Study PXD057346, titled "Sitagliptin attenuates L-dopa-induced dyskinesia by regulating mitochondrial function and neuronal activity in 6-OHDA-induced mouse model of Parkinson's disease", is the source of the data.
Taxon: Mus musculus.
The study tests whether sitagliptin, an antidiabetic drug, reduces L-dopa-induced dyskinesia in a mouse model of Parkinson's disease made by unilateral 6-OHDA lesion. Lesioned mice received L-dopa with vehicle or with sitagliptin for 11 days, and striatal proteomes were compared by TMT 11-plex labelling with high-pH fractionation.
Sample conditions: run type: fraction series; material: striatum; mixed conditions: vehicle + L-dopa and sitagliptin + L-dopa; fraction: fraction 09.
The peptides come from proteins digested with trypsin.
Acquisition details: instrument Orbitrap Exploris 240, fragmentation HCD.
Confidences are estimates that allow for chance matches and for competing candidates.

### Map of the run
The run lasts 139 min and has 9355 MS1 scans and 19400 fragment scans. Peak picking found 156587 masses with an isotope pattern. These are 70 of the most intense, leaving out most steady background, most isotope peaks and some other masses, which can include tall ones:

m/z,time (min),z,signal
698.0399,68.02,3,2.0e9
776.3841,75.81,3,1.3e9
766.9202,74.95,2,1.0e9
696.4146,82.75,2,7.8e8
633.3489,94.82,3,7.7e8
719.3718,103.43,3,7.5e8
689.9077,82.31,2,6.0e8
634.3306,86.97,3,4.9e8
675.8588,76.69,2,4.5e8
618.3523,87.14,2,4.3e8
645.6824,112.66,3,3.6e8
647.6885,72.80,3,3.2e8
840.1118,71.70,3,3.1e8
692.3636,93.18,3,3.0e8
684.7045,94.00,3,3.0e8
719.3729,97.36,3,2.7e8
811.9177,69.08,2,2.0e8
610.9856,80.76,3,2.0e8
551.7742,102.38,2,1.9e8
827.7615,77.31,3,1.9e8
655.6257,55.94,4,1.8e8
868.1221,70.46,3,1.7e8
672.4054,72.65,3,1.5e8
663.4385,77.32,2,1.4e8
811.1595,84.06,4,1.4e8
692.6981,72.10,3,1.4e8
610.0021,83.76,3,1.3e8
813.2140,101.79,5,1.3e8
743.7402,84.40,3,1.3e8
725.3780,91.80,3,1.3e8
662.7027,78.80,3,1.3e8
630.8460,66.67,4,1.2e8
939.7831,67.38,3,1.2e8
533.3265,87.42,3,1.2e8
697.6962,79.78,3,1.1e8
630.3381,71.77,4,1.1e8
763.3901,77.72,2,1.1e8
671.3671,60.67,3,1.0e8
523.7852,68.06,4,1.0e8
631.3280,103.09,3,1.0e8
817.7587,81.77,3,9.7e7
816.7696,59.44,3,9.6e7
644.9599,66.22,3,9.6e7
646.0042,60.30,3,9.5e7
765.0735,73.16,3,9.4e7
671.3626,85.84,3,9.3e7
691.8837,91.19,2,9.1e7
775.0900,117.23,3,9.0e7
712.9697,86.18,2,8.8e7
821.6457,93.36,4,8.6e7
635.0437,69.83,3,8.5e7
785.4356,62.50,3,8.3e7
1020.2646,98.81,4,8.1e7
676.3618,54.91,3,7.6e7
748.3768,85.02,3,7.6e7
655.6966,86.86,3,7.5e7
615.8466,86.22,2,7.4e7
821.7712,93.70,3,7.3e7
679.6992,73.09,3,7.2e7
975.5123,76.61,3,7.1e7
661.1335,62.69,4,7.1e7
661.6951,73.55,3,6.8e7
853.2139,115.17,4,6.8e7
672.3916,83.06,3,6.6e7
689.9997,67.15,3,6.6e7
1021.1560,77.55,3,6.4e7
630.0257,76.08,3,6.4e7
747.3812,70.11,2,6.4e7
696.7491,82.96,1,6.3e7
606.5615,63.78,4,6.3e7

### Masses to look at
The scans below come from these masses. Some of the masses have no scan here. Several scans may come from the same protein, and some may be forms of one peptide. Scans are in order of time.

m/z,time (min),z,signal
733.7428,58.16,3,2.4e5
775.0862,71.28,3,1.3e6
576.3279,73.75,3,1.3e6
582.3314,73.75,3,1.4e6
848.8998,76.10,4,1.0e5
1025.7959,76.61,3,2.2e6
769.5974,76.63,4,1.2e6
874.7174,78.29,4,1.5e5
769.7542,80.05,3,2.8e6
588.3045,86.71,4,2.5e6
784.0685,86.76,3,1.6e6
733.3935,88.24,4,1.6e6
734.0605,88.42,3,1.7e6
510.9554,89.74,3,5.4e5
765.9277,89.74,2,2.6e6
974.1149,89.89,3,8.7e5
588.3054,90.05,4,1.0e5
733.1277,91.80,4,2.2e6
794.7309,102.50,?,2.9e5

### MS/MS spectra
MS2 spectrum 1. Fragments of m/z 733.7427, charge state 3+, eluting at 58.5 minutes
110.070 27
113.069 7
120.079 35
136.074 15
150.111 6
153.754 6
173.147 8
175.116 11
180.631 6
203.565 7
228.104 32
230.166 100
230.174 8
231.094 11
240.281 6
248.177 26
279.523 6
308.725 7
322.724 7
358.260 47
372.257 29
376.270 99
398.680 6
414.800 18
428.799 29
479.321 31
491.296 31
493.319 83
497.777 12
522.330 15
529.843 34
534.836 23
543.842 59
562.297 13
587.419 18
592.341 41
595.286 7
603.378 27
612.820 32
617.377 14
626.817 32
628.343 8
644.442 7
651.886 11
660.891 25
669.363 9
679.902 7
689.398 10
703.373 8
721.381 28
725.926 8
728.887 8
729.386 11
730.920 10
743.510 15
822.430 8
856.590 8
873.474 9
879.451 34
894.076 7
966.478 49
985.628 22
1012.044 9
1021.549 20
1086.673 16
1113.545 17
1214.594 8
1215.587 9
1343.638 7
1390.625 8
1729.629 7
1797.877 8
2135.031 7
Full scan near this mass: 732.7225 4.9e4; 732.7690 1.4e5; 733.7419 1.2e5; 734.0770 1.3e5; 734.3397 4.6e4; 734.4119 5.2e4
What it could be:
#1 (+229.16)-K(+229.16)GVLETFSGTETN(+0.98)K(+229.16)	99%
Source protein: GTP:AMP phosphotransferase AK3, mitochondrial (Ak3, Q9WTP7)
Fragment matches: 120.079: F immonium, 230.166: whole tag, 231.094: internal-ET, 322.724: b2++, 358.260: y1-H2O, 372.257: b3++, 376.270: y1, 428.799: b4++, 491.296: y2, 493.319: b5++, 534.836: b6-H2O++, 543.842: b6++, 587.419: b1, 592.341: y3, 617.377: b7++, 644.442: b2, 651.886: b8-H2O++, 660.891: b8++, 689.398: b9++, 703.373: y4-H2O, 721.381: y4, 730.920: b10-H2O++, 743.510: b3, 822.430: y5, 856.590: b4, 879.451: y6, 966.478: y7, 985.628: b5, 1086.673: b6, 1113.545: y8, 1214.594: y9, 1215.587: y9 isotope, 1343.638: y10

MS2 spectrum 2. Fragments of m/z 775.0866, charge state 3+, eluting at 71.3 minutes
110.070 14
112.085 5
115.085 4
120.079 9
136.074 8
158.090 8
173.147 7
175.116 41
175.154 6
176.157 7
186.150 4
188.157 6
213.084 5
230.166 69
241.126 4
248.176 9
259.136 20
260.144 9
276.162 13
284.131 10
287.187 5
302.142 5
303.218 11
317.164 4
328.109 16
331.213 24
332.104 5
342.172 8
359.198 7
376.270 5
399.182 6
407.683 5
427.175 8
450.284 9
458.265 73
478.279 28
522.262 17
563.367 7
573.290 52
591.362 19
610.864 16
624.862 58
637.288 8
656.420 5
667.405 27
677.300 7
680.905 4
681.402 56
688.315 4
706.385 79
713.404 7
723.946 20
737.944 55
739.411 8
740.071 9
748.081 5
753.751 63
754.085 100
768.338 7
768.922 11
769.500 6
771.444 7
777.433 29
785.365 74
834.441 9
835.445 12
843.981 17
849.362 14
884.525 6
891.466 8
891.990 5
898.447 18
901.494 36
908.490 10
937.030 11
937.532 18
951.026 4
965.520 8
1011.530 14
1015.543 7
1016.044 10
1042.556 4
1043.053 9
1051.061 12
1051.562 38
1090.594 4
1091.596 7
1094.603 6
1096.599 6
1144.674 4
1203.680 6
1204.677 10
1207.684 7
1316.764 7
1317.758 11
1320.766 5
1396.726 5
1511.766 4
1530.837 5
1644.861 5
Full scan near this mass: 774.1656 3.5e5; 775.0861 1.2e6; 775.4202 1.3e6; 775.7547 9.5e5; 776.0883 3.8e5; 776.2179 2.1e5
What it could be:
#1 (+229.16)-TFIDQGK(+229.16)LIPDDVM(+15.99)TR	99%
Source protein: GTP:AMP phosphotransferase AK3, mitochondrial (Ak3, Q9WTP7)
Fragment matches: 112.085: R-NH3 immonium, 120.079: F immonium, 158.090: y1-NH3, 175.116: y1, 230.166: whole tag, 259.136: y2-NH3, 276.162: y2, 303.218: a1, 328.109: internal-PDD, 331.213: b1, 359.198: y3-CH4SO, 427.175: internal-PDDV, 450.284: a2, 458.265: y4-CH4SO, 478.279: b2, 522.262: y4, 563.367: a3, 573.290: y5-CH4SO, 591.362: b3, 624.862: b7++, 637.288: y5, 656.420: internal-QGK(+229.16)L, 681.402: b8++, 688.315: y6-CH4SO, 706.385: b4, 737.944: b9++, 753.751: precursor-CH4SO+++, 754.085: precursor-CH4SO+++ isotope, 785.365: y7-CH4SO, 834.441: b5, 843.981: b11++, 849.362: y7, 891.466: b6, 898.447: y8-CH4SO, 901.494: b12++, 951.026: b13++, 1011.530: y9-CH4SO, 1015.543: b14-H2O++, 1016.044: b14-H2O++ isotope

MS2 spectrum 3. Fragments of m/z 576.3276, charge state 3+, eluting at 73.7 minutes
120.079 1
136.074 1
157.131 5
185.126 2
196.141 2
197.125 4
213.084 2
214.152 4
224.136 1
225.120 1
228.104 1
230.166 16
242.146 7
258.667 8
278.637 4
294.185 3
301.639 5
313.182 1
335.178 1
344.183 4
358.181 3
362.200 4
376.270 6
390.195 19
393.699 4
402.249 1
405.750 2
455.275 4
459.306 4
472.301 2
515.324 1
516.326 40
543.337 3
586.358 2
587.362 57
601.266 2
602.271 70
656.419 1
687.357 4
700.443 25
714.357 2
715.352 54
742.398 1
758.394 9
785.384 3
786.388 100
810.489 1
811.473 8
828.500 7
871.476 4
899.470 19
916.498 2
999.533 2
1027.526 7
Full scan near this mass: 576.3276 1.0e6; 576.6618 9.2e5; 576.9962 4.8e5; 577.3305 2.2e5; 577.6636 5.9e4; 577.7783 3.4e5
What it could be:
#1 (+229.16)-C(+57.02)PDIAIQLAGT(-18.01)K(+229.16)	90%
Source protein: Glutathione synthetase (Gss, P51855)
Fragment matches: 157.131: internal-IA-CO, 185.126: internal-IA, 213.084: internal-PD, 214.152: internal-IQ-CO, 230.166: whole tag, 242.146: internal-IQ, 258.667: y3++, 294.185: y4++, 313.182: internal-AIQ, 362.200: a1, 376.270: y1, 390.195: b1, 405.750: y6-H2O++, 459.306: y2, 516.326: y3, 587.362: y4, 602.271: b3, 687.357: a4, 700.443: y5, 715.352: b4, 758.394: a5, 786.388: b5, 810.489: y6-H2O, 811.473: y6-NH3, 828.500: y6, 871.476: a6, 899.470: b6, 999.533: a7, 1027.526: b7

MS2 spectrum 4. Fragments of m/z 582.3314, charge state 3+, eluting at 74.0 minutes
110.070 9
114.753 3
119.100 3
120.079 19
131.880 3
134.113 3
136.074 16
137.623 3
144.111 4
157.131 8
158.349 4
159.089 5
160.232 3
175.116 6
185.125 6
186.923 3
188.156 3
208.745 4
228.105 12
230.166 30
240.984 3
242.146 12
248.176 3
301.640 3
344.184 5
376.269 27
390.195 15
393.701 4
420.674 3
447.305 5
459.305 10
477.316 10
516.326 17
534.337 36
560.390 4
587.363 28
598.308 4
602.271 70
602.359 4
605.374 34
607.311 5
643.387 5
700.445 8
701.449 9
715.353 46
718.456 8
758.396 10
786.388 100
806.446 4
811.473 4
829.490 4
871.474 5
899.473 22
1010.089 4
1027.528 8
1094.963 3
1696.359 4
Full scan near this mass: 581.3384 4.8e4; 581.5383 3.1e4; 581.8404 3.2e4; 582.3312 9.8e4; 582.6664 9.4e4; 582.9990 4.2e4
Compared with scan 3, the neutral mass is about 18.01 Da heavier. The peaks in common include scan 3's b1, b3, b4, b5, b6, b7 and y1. Moved by the same mass: scan 3's y2 to 477.316, y3 to 534.337, y4 to 605.374, y5 to 718.456.
What it could be:
#1 (+229.16)-C(+57.02)PDIAIQLAGTK(+229.16)	99%
Source protein: Glutathione synthetase (Gss, P51855)
Fragment matches: 157.131: internal-IA-CO, 185.125: internal-IA, 230.166: whole tag, 242.146: internal-IQ, 376.269: y1, 390.195: b1, 459.305: y2-H2O, 477.316: y2, 516.326: y3-H2O, 534.337: y3, 587.363: y4-H2O, 602.271: b3, 605.374: y4, 700.445: y5-H2O, 715.353: b4, 718.456: y5, 758.396: a5, 786.388: b5, 829.490: y6-NH3, 871.474: a6, 899.473: b6, 1027.528: b7

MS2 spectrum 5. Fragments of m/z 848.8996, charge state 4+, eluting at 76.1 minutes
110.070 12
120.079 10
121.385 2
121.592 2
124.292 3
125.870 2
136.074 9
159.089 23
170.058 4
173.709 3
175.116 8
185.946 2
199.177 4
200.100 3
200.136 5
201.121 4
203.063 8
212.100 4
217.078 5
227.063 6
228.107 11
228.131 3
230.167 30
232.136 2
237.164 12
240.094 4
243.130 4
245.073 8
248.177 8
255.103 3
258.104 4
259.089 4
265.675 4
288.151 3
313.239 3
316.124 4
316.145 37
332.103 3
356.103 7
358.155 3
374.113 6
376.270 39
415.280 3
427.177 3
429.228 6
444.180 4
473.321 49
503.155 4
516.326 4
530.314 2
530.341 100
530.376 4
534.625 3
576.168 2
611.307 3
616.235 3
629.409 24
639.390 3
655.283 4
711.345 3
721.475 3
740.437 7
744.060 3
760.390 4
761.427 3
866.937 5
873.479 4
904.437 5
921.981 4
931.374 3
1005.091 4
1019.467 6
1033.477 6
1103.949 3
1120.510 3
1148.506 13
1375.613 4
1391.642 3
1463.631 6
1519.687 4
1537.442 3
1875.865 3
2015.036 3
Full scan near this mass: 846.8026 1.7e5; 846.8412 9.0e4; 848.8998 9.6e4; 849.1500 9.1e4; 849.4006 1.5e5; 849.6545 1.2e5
What it could be:
#1 SDLIEDEELEDTGK(+229.16)GSEDEWEQVGPK(+229.16)	90%
Source protein: Ubiquitin carboxyl-terminal hydrolase 10 (Usp10, P52479)
Fragment matches: 159.089: W immonium, 200.136: internal-QV-CO, 203.063: b2, 217.078: internal-DT, 227.063: internal-ED-H2O, 228.131: internal-QV, 230.167: whole tag, 237.164: y2++, 240.094: internal-EQ-H2O, 243.130: internal-IE, 245.073: internal-ED, 258.104: internal-EQ, 259.089: internal-EE, 265.675: y3++, 288.151: a3, 316.124: internal-EW, 316.145: b3, 332.103: internal-SED, 356.103: internal-EDE-H2O, 358.155: internal-IED, 374.113: internal-EDE, 376.270: y1, 415.280: internal-GK(+229.16), 429.228: b4, 444.180: internal-WEQ, 473.321: y2, 503.155: internal-EDEE, 516.326: internal-TGK(+229.16), 530.341: y3, 629.409: y4, 655.283: b6-H2O, 740.437: y5-NH3, 931.374: b8

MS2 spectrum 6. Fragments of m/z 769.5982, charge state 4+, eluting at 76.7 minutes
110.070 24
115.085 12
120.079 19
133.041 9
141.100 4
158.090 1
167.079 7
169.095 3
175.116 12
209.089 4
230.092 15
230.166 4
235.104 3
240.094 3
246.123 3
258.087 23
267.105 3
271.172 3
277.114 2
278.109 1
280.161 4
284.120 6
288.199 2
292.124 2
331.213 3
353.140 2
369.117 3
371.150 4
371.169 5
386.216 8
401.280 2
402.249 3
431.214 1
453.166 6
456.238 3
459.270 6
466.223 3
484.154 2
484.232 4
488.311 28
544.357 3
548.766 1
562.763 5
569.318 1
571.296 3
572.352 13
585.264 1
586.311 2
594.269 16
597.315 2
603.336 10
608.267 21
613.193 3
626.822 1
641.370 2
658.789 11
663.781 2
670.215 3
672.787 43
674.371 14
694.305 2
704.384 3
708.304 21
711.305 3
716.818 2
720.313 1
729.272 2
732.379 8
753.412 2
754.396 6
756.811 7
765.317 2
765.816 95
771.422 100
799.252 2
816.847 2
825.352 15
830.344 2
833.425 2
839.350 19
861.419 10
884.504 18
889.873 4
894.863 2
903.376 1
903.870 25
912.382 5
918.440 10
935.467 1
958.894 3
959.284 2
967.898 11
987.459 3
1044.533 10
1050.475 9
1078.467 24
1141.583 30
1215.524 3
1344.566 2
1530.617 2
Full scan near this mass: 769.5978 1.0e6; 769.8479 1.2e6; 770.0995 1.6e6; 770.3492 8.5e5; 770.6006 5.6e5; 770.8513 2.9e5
What it could be:
#1 (+229.16)-TAGLC(+57.02)EGC(+57.02)HEADFEQPC(+57.02)LPADSLLR	99%
Source protein: Ubiquitin carboxyl-terminal hydrolase 10 (Usp10, P52479)
Fragment matches: 110.070: H immonium, 120.079: F immonium, 133.041: C(cam) immonium, 141.100: internal-PA-CO, 158.090: y1-NH3, 169.095: internal-PA, 175.116: y1, 230.092: internal-PC(+57.02)-CO, 230.166: whole tag, 258.087: internal-PC(+57.02), 267.105: internal-HE, 271.172: y2-NH3, 277.114: internal-FE, 284.120: internal-PAD, 288.199: y2, 331.213: b1, 371.150: internal-PADS, 371.169: internal-PC(+57.02)L, 386.216: y7++, 401.280: y3, 402.249: b2, 453.166: internal-HEAD, 459.270: b3, 484.154: internal-EGC(+57.02)H, 484.232: internal-PADSL, 488.311: y4, 544.357: a4, 571.296: y10++, 572.352: b4, 586.311: y5-NH3, 597.315: internal-PADSLL, 603.336: y5, 608.267: b9++, 663.781: b10-H2O++, 672.787: b10++, 674.371: y6, 704.384: a5, 708.304: b11++, 732.379: b5, 753.412: y7-H2O, 754.396: y7-NH3, 756.811: b12-H2O++, 765.816: b12++, 771.422: y7, 830.344: b13-H2O++, 833.425: a6, 839.350: b13++, 861.419: b6, 884.504: y8, 894.863: b14-H2O++, 903.870: b14++, 918.440: b7, 958.894: b15-H2O++, 967.898: b15++, 1044.533: y9, 1050.475: a8, 1078.467: b8, 1141.583: y10, 1215.524: b9, 1344.566: b10, 1530.617: b12

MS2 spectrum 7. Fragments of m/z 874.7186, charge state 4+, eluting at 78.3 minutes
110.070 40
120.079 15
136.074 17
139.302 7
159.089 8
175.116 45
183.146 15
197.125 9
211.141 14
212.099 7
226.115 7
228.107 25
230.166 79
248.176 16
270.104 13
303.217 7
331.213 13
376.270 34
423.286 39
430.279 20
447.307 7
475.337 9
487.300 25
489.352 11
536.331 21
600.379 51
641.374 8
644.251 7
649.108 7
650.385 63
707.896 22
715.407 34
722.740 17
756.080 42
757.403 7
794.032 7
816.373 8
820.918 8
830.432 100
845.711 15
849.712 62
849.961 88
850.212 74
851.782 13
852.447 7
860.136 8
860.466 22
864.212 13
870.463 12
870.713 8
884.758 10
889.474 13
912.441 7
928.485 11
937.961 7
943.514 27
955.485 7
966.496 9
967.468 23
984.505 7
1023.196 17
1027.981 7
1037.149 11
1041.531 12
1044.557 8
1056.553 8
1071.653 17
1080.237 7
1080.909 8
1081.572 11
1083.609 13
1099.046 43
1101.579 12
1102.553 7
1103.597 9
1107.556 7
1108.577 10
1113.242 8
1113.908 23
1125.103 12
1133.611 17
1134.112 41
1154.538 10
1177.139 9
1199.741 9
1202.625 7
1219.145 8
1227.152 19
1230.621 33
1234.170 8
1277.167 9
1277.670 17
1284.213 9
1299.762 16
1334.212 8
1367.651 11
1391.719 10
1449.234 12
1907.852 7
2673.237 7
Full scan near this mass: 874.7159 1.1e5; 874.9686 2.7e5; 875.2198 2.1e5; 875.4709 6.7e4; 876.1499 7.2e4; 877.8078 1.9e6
What it could be:
#1 (+229.16)-TVGIDDLTGEPLIQREDDK(+100.02)PETVIK(+229.16)R	90%
Source protein: GTP:AMP phosphotransferase AK3, mitochondrial (Ak3, Q9WTP7)
Fragment matches: 175.116: y1, 230.166: whole tag, 303.217: a1, 331.213: b1, 423.286: y5++, 430.279: b2, 487.300: b3, 536.331: y7++, 600.379: b4, 641.374: y8-H2O++, 650.385: y8++, 707.896: y9++, 715.407: b5, 756.080: y16+++, 820.918: y11-H2O++, 830.432: b6, 851.782: y19+++, 870.463: precursor-NH3++++, 870.713: precursor-NH3++++ isotope, 889.474: y20+++, 943.514: b7, 1041.531: b17++, 1044.557: b8, 1071.653: y7, 1099.046: b18++, 1101.579: b9, 1125.103: y16-NH3++, 1133.611: y16++, 1134.112: y16++ isotope, 1202.625: a10, 1230.621: b10, 1277.167: y19++, 1277.670: y19++ isotope, 1299.762: y8, 1367.651: b22-H2O++

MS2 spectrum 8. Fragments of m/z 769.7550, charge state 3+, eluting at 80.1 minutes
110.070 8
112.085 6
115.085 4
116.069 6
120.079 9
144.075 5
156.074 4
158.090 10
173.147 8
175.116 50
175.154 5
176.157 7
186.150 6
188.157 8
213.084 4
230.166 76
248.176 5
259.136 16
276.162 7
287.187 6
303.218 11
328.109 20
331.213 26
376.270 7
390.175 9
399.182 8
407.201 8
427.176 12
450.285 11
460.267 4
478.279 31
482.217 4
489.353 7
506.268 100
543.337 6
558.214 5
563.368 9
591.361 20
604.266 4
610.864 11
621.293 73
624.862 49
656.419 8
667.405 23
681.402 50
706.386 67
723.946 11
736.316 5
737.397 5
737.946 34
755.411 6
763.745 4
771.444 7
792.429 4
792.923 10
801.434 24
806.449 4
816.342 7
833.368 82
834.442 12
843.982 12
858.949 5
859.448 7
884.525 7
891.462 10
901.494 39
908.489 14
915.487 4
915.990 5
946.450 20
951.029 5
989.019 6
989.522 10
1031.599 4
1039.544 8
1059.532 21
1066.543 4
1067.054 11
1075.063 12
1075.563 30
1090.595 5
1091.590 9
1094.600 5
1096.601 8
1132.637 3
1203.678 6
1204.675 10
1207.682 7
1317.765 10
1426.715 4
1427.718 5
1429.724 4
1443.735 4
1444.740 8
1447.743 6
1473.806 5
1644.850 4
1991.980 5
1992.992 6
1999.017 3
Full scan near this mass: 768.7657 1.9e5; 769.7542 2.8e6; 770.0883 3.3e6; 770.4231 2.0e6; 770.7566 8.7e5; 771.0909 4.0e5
Relative to scan 2, this peptide measures about 15.99 Da lighter. The peaks in common include scan 2's b7++, b8++, b9++, b11++, b12++, b13++, y1 and y2. Moved by the same mass: that scan's y4 to 506.268, y5 to 621.293, y7 to 833.368.
What it could be:
#1 (+229.16)-TFIDQGK(+229.16)LIPDDVMTR	99%
Source protein: GTP:AMP phosphotransferase AK3, mitochondrial (Ak3, Q9WTP7)
Fragment matches: 112.085: R-NH3 immonium, 120.079: F immonium, 158.090: y1-NH3, 175.116: y1, 213.084: internal-PD, 230.166: whole tag, 259.136: y2-NH3, 276.162: y2, 303.218: a1, 328.109: internal-PDD, 331.213: b1, 390.175: y3-NH3, 407.201: y3, 427.176: internal-PDDV, 450.285: a2, 460.267: b2-H2O, 478.279: b2, 506.268: y4, 543.337: internal-QGK(+229.16), 558.214: internal-PDDVM, 563.368: a3, 591.361: b3, 604.266: y5-NH3, 621.293: y5, 624.862: b7++, 656.419: internal-QGK(+229.16)L, 681.402: b8++, 706.386: b4, 736.316: y6, 737.946: b9++, 763.745: precursor-H2O+++, 792.429: y12-H2O++, 792.923: y12-NH3++, 801.434: y12++, 806.449: a5, 816.342: y7-NH3, 833.368: y7, 834.442: b5, 843.982: b11++, 858.949: y13++, 859.448: y13++ isotope, 891.462: b6, 901.494: b12++, 915.487: y14++, 915.990: y14++ isotope, 946.450: y8, 951.029: b13++, 989.019: y15++, 989.522: y15++ isotope, 1059.532: y9, 1473.806: y11

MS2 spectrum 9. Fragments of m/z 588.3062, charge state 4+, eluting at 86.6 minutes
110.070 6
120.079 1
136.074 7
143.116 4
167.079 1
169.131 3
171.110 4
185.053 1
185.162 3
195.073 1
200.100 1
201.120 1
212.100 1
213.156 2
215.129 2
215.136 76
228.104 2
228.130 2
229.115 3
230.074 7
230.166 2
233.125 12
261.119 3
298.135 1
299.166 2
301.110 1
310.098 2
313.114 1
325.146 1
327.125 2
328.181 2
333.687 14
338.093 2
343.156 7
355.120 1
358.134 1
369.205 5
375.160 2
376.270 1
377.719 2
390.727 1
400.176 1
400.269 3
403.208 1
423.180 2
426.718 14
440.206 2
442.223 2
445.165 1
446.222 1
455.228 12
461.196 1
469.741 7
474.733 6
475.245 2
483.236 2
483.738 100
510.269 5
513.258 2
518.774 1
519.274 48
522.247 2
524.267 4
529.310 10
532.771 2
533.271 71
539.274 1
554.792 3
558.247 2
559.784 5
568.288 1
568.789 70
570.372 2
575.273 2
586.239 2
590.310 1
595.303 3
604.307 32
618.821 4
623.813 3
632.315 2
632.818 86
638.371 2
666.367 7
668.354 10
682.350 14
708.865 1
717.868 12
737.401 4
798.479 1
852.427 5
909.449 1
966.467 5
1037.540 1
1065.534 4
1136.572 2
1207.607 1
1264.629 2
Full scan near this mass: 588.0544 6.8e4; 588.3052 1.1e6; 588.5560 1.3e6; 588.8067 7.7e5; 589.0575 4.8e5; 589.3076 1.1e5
What it could be:
#1 (+229.16)-AVEHADGGVAAGVAVLDNPYPV	99%
Source protein: Glutathione synthetase (Gss, P51855)
Fragment matches: 110.070: H immonium, 136.074: Y immonium, 143.116: internal-VA-CO, 171.110: internal-VA, 185.162: internal-VL-CO, 200.100: internal-AAG, 201.120: internal-VE-CO, 212.100: internal-NP, 213.156: internal-VL, 215.136: y2, 228.130: internal-GVA, 229.115: internal-VE, 230.074: internal-DN, 230.166: whole tag, 233.125: internal-PY-CO, 261.119: internal-PY, 299.166: internal-GVAA, 301.110: internal-ADGG, 327.125: internal-DNP, 328.181: internal-VLD, 333.687: b4++, 343.156: internal-LDN, 369.205: b5++, 375.160: internal-NPY, 400.269: b2, 426.718: b6++, 440.206: internal-LDNP, 442.223: internal-VLDN, 446.222: b7-H2O++, 455.228: b7++, 474.733: b8-H2O++, 475.245: y4, 483.738: b8++, 524.267: b9-H2O++, 529.310: b3, 533.271: b9++, 559.784: b10-H2O++, 568.789: b10++, 595.303: b11-H2O++, 604.307: b11++, 623.813: b12-H2O++, 632.818: b12++, 638.371: a4, 666.367: b4, 682.350: b13++, 708.865: b14-H2O++, 717.868: b14++, 737.401: b5, 852.427: b6, 909.449: b7, 966.467: b8, 1037.540: a9, 1065.534: b9, 1136.572: b10, 1207.607: b11, 1264.629: b12

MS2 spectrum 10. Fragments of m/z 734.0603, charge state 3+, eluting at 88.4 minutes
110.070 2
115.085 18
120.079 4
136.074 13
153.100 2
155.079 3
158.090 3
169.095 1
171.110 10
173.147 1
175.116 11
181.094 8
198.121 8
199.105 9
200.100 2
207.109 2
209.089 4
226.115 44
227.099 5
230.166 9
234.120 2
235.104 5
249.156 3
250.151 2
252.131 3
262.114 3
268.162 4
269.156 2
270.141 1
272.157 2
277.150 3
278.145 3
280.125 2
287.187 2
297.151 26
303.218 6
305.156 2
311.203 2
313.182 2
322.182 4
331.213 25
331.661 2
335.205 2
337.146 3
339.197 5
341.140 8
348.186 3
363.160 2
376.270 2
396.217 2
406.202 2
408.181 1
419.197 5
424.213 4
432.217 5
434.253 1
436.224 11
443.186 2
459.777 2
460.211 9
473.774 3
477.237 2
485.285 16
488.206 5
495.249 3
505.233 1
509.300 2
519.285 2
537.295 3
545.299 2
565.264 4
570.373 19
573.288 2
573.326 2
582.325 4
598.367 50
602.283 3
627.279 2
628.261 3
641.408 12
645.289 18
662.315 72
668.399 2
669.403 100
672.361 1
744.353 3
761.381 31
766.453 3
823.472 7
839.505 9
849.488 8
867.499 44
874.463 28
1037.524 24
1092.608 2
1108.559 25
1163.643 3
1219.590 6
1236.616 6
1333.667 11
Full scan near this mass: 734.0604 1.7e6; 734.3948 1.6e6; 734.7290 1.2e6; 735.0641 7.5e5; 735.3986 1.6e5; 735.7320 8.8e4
What it could be:
#1 (+229.16)-TPGLAPTPQAYLVPENFR	99%
Source protein: E3 ubiquitin-protein ligase ZNF598 (Znf598, Q80YR4)
Fragment matches: 120.079: F immonium, 136.074: Y immonium, 155.079: internal-PG, 158.090: y1-NH3, 169.095: internal-AP, 171.110: internal-GL, 175.116: y1, 181.094: internal-PT-H2O, 198.121: internal-PQ-CO, 199.105: internal-PT, 200.100: internal-QA, 207.109: internal-AY-CO, 209.089: internal-PE-H2O, 226.115: internal-PQ, 227.099: internal-PE, 230.166: whole tag, 234.120: internal-NF-CO, 235.104: internal-AY, 249.156: internal-YL-CO, 252.131: internal-APT-H2O, 262.114: internal-NF, 268.162: internal-PGL, 270.141: internal-APT, 277.150: internal-YL, 297.151: internal-PQA, 303.218: a1, 305.156: y2-NH3, 322.182: y2, 331.213: b1, 331.661: y5++, 339.197: internal-PGLA, 341.140: internal-PEN, 348.186: internal-AYL, 363.160: internal-QAY, 419.197: y3-NH3, 424.213: internal-PTPQ, 436.224: y3, 460.211: internal-PQAY, 485.285: b3, 488.206: internal-PENF, 495.249: internal-PTPQA, 537.295: internal-PGLAPT, 565.264: y4, 570.373: a4, 598.367: b4, 641.408: a5, 645.289: y5-NH3, 662.315: y5, 669.403: b5, 672.361: internal-PQAYLV, 744.353: y6-NH3, 761.381: y6, 766.453: b6, 839.505: a7, 849.488: b7-H2O, 867.499: b7, 874.463: y7, 1037.524: y8, 1092.608: b9, 1108.559: y9, 1163.643: b10, 1219.590: y10-NH3, 1236.616: y10, 1333.667: y11

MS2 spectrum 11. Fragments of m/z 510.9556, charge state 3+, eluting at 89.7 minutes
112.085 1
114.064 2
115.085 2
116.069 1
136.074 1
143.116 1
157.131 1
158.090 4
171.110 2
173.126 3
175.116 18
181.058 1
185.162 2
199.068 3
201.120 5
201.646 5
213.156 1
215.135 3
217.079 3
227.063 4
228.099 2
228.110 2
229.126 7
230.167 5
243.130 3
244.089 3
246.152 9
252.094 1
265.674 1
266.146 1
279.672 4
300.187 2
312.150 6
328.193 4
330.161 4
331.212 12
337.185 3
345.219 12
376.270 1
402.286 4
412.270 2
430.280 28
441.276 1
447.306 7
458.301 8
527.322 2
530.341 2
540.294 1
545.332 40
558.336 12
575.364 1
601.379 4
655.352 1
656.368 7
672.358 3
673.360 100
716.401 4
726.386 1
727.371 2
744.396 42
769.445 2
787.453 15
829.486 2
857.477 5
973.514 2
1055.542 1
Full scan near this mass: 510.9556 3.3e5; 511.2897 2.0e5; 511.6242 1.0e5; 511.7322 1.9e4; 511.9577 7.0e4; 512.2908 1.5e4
What it could be:
#1 (+229.16)-TVQDALESLVAR	99%
Source protein: Ubiquitin carboxyl-terminal hydrolase 10 (Usp10, P52479)
Fragment matches: 112.085: R-NH3 immonium, 143.116: internal-VA-CO, 158.090: y1-NH3, 171.110: internal-VA, 173.126: internal-SL-CO, 175.116: y1, 185.162: internal-LV-CO, 199.068: internal-ES-H2O, 201.120: internal-SL, 213.156: internal-LV, 215.135: internal-LE-CO, 217.079: internal-ES, 229.126: y2-NH3, 230.167: whole tag, 243.130: internal-LE, 244.089: internal-QD, 246.152: y2, 300.187: internal-SLV, 312.150: internal-LES-H2O, 328.193: y3-NH3, 330.161: internal-LES, 331.212: b1, 345.219: y3, 402.286: a2, 412.270: b2-H2O, 430.280: b2, 441.276: y4-NH3, 458.301: y4, 527.322: y5-H2O, 530.341: a3, 545.332: y5, 558.336: b3, 655.352: b4-H2O, 656.368: y6-H2O, 673.360: b4, 716.401: a5, 726.386: b5-H2O, 727.371: b5-NH3, 744.396: b5, 769.445: y7-H2O, 787.453: y7, 829.486: a6, 857.477: b6, 973.514: y9, 1055.542: b8-H2O

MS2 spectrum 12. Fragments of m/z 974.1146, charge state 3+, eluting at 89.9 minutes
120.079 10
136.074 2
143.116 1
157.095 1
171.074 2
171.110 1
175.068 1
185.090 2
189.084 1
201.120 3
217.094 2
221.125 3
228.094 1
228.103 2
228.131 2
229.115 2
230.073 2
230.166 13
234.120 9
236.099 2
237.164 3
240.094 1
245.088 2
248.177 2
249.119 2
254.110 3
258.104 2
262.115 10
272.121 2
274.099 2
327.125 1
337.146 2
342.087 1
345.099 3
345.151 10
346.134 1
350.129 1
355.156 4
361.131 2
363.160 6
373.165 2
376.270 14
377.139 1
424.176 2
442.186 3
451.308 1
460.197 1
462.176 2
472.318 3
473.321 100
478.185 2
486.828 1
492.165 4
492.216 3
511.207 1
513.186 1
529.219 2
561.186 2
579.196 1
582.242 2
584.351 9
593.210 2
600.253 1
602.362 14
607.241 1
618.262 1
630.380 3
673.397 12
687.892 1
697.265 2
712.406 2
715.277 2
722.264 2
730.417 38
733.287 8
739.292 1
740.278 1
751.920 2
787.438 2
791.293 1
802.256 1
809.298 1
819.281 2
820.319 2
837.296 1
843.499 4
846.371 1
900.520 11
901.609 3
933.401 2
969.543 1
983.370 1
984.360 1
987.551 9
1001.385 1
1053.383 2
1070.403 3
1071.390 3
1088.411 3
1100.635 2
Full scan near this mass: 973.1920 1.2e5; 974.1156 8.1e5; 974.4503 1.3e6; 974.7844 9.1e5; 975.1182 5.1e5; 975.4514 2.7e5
What it could be:
#1 NFTFNDDFSPSSTSSADLSGLGAEPK(+229.16)	99%
Source protein: Neurabin-1 (Ppp1r9a, H3BJD6)
Fragment matches: 120.079: F immonium, 143.116: internal-GL-CO, 157.095: internal-SP-CO, 171.074: internal-ST-H2O, 171.110: internal-GL, 175.068: internal-SS, 185.090: internal-SP, 189.084: internal-ST, 201.120: internal-LS, 221.125: internal-FT-CO, 228.131: internal-GLG, 229.115: internal-DL, 230.073: internal-ND, 230.166: whole tag, 234.120: a2, 237.164: y2++, 240.094: internal-GAE-H2O, 245.088: b2-NH3, 249.119: internal-FT, 254.110: internal-SPS-H2O, 258.104: internal-GAE, 262.115: b2, 272.121: internal-SPS, 274.099: internal-SAD, 345.099: internal-NDD, 345.151: b3-H2O, 346.134: b3-NH3, 350.129: internal-DFS, 355.156: internal-GAEP, 361.131: internal-SSAD, 363.160: b3, 373.165: internal-PSST, 376.270: y1, 377.139: internal-FND, 460.197: internal-PSSTS, 473.321: y2, 478.185: internal-TFND, 492.165: internal-FNDD, 492.216: b4-H2O, 584.351: y3-H2O, 602.362: y3, 607.241: b5-NH3, 673.397: y4, 712.406: y5-H2O, 722.264: b6-NH3, 730.417: y5, 739.292: b6, 837.296: b7-NH3, 843.499: y6, 900.520: y7, 969.543: y8-H2O, 983.370: b8-H2O, 984.360: b8-NH3, 987.551: y8, 1001.385: b8, 1070.403: b9-H2O, 1071.390: b9-NH3, 1088.411: b9, 1100.635: y9

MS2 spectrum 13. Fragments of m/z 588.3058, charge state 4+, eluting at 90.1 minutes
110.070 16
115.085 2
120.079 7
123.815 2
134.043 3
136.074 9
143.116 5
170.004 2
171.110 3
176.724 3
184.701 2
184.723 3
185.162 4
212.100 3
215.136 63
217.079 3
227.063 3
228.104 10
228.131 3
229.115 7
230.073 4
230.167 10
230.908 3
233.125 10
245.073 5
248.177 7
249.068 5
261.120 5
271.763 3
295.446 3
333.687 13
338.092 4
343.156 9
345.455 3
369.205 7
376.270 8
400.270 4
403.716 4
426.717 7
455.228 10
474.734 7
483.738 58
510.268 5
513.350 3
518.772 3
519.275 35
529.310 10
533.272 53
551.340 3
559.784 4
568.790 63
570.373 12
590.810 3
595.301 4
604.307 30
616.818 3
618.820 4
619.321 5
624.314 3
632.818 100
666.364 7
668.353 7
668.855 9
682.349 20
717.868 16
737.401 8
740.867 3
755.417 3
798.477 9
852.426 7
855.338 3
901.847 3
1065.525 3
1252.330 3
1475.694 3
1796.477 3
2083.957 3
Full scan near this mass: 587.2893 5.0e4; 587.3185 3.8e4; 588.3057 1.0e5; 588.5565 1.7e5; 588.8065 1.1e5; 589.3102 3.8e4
The same precursor as scan 9, but 3 min later. The peaks in common include scan 9's b8++, b9++, b10++, b11++, b12++, b13++, b14++ and y2.
What it could be:
#1 (+229.16)-AVEHADGGVAAGVAVLDNPYPV	99%
Source protein: Glutathione synthetase (Gss, P51855)
Fragment matches: 110.070: H immonium, 136.074: Y immonium, 143.116: internal-VA-CO, 171.110: internal-VA, 212.100: internal-NP, 215.136: y2, 228.131: internal-GVA, 229.115: internal-VE, 230.073: internal-DN, 230.167: whole tag, 233.125: internal-PY-CO, 261.120: internal-PY, 333.687: b4++, 343.156: internal-LDN, 369.205: b5++, 400.270: b2, 426.717: b6++, 455.228: b7++, 474.734: b8-H2O++, 483.738: b8++, 529.310: b3, 533.272: b9++, 559.784: b10-H2O++, 568.790: b10++, 595.301: b11-H2O++, 604.307: b11++, 632.818: b12++, 666.364: b4, 682.349: b13++, 717.868: b14++, 737.401: b5, 852.426: b6

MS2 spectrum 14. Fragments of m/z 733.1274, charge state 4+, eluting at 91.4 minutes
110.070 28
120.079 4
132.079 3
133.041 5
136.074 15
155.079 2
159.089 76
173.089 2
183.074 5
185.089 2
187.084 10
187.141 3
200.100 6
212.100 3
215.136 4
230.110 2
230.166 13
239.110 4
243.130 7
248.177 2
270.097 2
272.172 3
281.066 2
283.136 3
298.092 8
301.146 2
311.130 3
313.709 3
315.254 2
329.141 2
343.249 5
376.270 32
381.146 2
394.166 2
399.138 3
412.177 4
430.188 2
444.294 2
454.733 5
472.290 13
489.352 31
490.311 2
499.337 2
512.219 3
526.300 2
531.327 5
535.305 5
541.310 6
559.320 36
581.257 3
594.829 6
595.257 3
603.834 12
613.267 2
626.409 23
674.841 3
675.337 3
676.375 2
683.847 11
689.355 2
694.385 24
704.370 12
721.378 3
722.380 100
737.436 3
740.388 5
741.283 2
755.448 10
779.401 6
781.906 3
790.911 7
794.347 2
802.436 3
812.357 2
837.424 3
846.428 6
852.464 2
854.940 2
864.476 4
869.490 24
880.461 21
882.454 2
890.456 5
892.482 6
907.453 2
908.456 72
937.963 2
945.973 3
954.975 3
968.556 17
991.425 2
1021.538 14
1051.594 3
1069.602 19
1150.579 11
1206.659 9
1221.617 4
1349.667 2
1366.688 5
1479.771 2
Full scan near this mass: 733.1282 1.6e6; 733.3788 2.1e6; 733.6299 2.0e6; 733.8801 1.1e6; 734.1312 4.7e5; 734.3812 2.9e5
What it could be:
#1 (+229.16)-LESYWIEAQTLC(+57.02)HTVNEHLK(+229.16)	99%
Source protein: Neurabin-1 (Ppp1r9a, H3BJD6)
Fragment matches: 110.070: H immonium, 133.041: C(cam) immonium, 136.074: Y immonium, 159.089: W immonium, 187.141: internal-TL-CO, 200.100: internal-AQ, 212.100: internal-QT-H2O, 215.136: internal-TL, 230.110: internal-QT, 230.166: whole tag, 239.110: internal-HT, 243.130: internal-IE, 270.097: internal-C(+57.02)H-CO, 283.136: internal-AQT-H2O, 298.092: internal-C(+57.02)H, 301.146: internal-AQT, 311.130: internal-EAQ-H2O, 313.709: y3++, 315.254: a1, 329.141: internal-EAQ, 343.249: b1, 376.270: y1, 381.146: internal-NEH, 399.138: internal-C(+57.02)HT, 430.188: internal-EAQT, 444.294: a2, 472.290: b2, 489.352: y2, 512.219: internal-TLC(+57.02)H, 526.300: y7-H2O++, 531.327: a3, 535.305: y7++, 541.310: b3-H2O, 559.320: b3, 594.829: y8-H2O++, 603.834: y8++, 626.409: y3, 674.841: y9-H2O++, 675.337: y9-NH3++, 683.847: y9++, 694.385: a4, 704.370: b4-H2O, 722.380: b4, 737.436: y4-H2O, 740.388: y10++, 755.448: y4, 781.906: y11-H2O++, 790.911: y11++, 846.428: y12-NH3++, 852.464: y5-NH3, 854.940: y12++, 869.490: y5, 880.461: a5, 890.456: y13++, 908.456: b5, 945.973: y14-H2O++, 954.975: y14++, 968.556: y6, 1021.538: b6, 1051.594: y7-H2O, 1069.602: y7, 1150.579: b7, 1206.659: y8, 1221.617: b8, 1349.667: y9-NH3, 1366.688: y9, 1479.771: y10

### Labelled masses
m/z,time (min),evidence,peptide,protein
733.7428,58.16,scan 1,(+229.16)-K(+229.16)GVLETFSGTETN(+0.98)K(+229.16),Ak3
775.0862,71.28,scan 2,(+229.16)-TFIDQGK(+229.16)LIPDDVM(+15.99)TR,Ak3
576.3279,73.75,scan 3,(+229.16)-C(+57.02)PDIAIQLAGT(-18.01)K(+229.16),Gss
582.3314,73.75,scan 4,(+229.16)-C(+57.02)PDIAIQLAGTK(+229.16),Gss
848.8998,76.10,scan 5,SDLIEDEELEDTGK(+229.16)GSEDEWEQVGPK(+229.16),Usp10
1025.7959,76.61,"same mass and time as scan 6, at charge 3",(+229.16)-TAGLC(+57.02)EGC(+57.02)HEADFEQPC(+57.02)LPADSLLR,Usp10
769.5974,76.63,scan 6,(+229.16)-TAGLC(+57.02)EGC(+57.02)HEADFEQPC(+57.02)LPADSLLR,Usp10
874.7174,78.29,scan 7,(+229.16)-TVGIDDLTGEPLIQREDDK(+100.02)PETVIK(+229.16)R,Ak3
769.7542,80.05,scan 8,(+229.16)-TFIDQGK(+229.16)LIPDDVMTR,Ak3
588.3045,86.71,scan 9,(+229.16)-AVEHADGGVAAGVAVLDNPYPV,Gss
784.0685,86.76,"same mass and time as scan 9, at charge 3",(+229.16)-AVEHADGGVAAGVAVLDNPYPV,Gss
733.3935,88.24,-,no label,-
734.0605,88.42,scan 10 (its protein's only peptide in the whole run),(+229.16)-TPGLAPTPQAYLVPENFR,Znf598 (rests on one peptide)
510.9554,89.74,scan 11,(+229.16)-TVQDALESLVAR,Usp10
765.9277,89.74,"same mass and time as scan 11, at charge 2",(+229.16)-TVQDALESLVAR,Usp10
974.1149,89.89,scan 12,NFTFNDDFSPSSTSSADLSGLGAEPK(+229.16),Ppp1r9a
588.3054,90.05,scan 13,(+229.16)-AVEHADGGVAAGVAVLDNPYPV,Gss
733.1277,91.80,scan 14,(+229.16)-LESYWIEAQTLC(+57.02)HTVNEHLK(+229.16),Ppp1r9a
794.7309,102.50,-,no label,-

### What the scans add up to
- Scans 1, 2, 7 and 8: 3 peptides of GTP:AMP phosphotransferase AK3, mitochondrial (Ak3, Q9WTP7). These scans cover residues 58-73, 147-172 and 190-203 of its 227 residues.
- Scans 3, 4, 9 and 13: 2 peptides of Glutathione synthetase (Gss, P51855). These scans cover residues 294-305 and 453-474 of its 474 residues.
- Scans 5, 6 and 11: 3 peptides of Ubiquitin carboxyl-terminal hydrolase 10 (Usp10, P52479). These scans cover residues 235-259, 555-580 and 636-647 of its 792 residues.
- Scans 12 and 14: 2 peptides of Neurabin-1 (Ppp1r9a, H3BJD6). These scans cover residues 733-752 and 1126-1151 of its 1292 residues.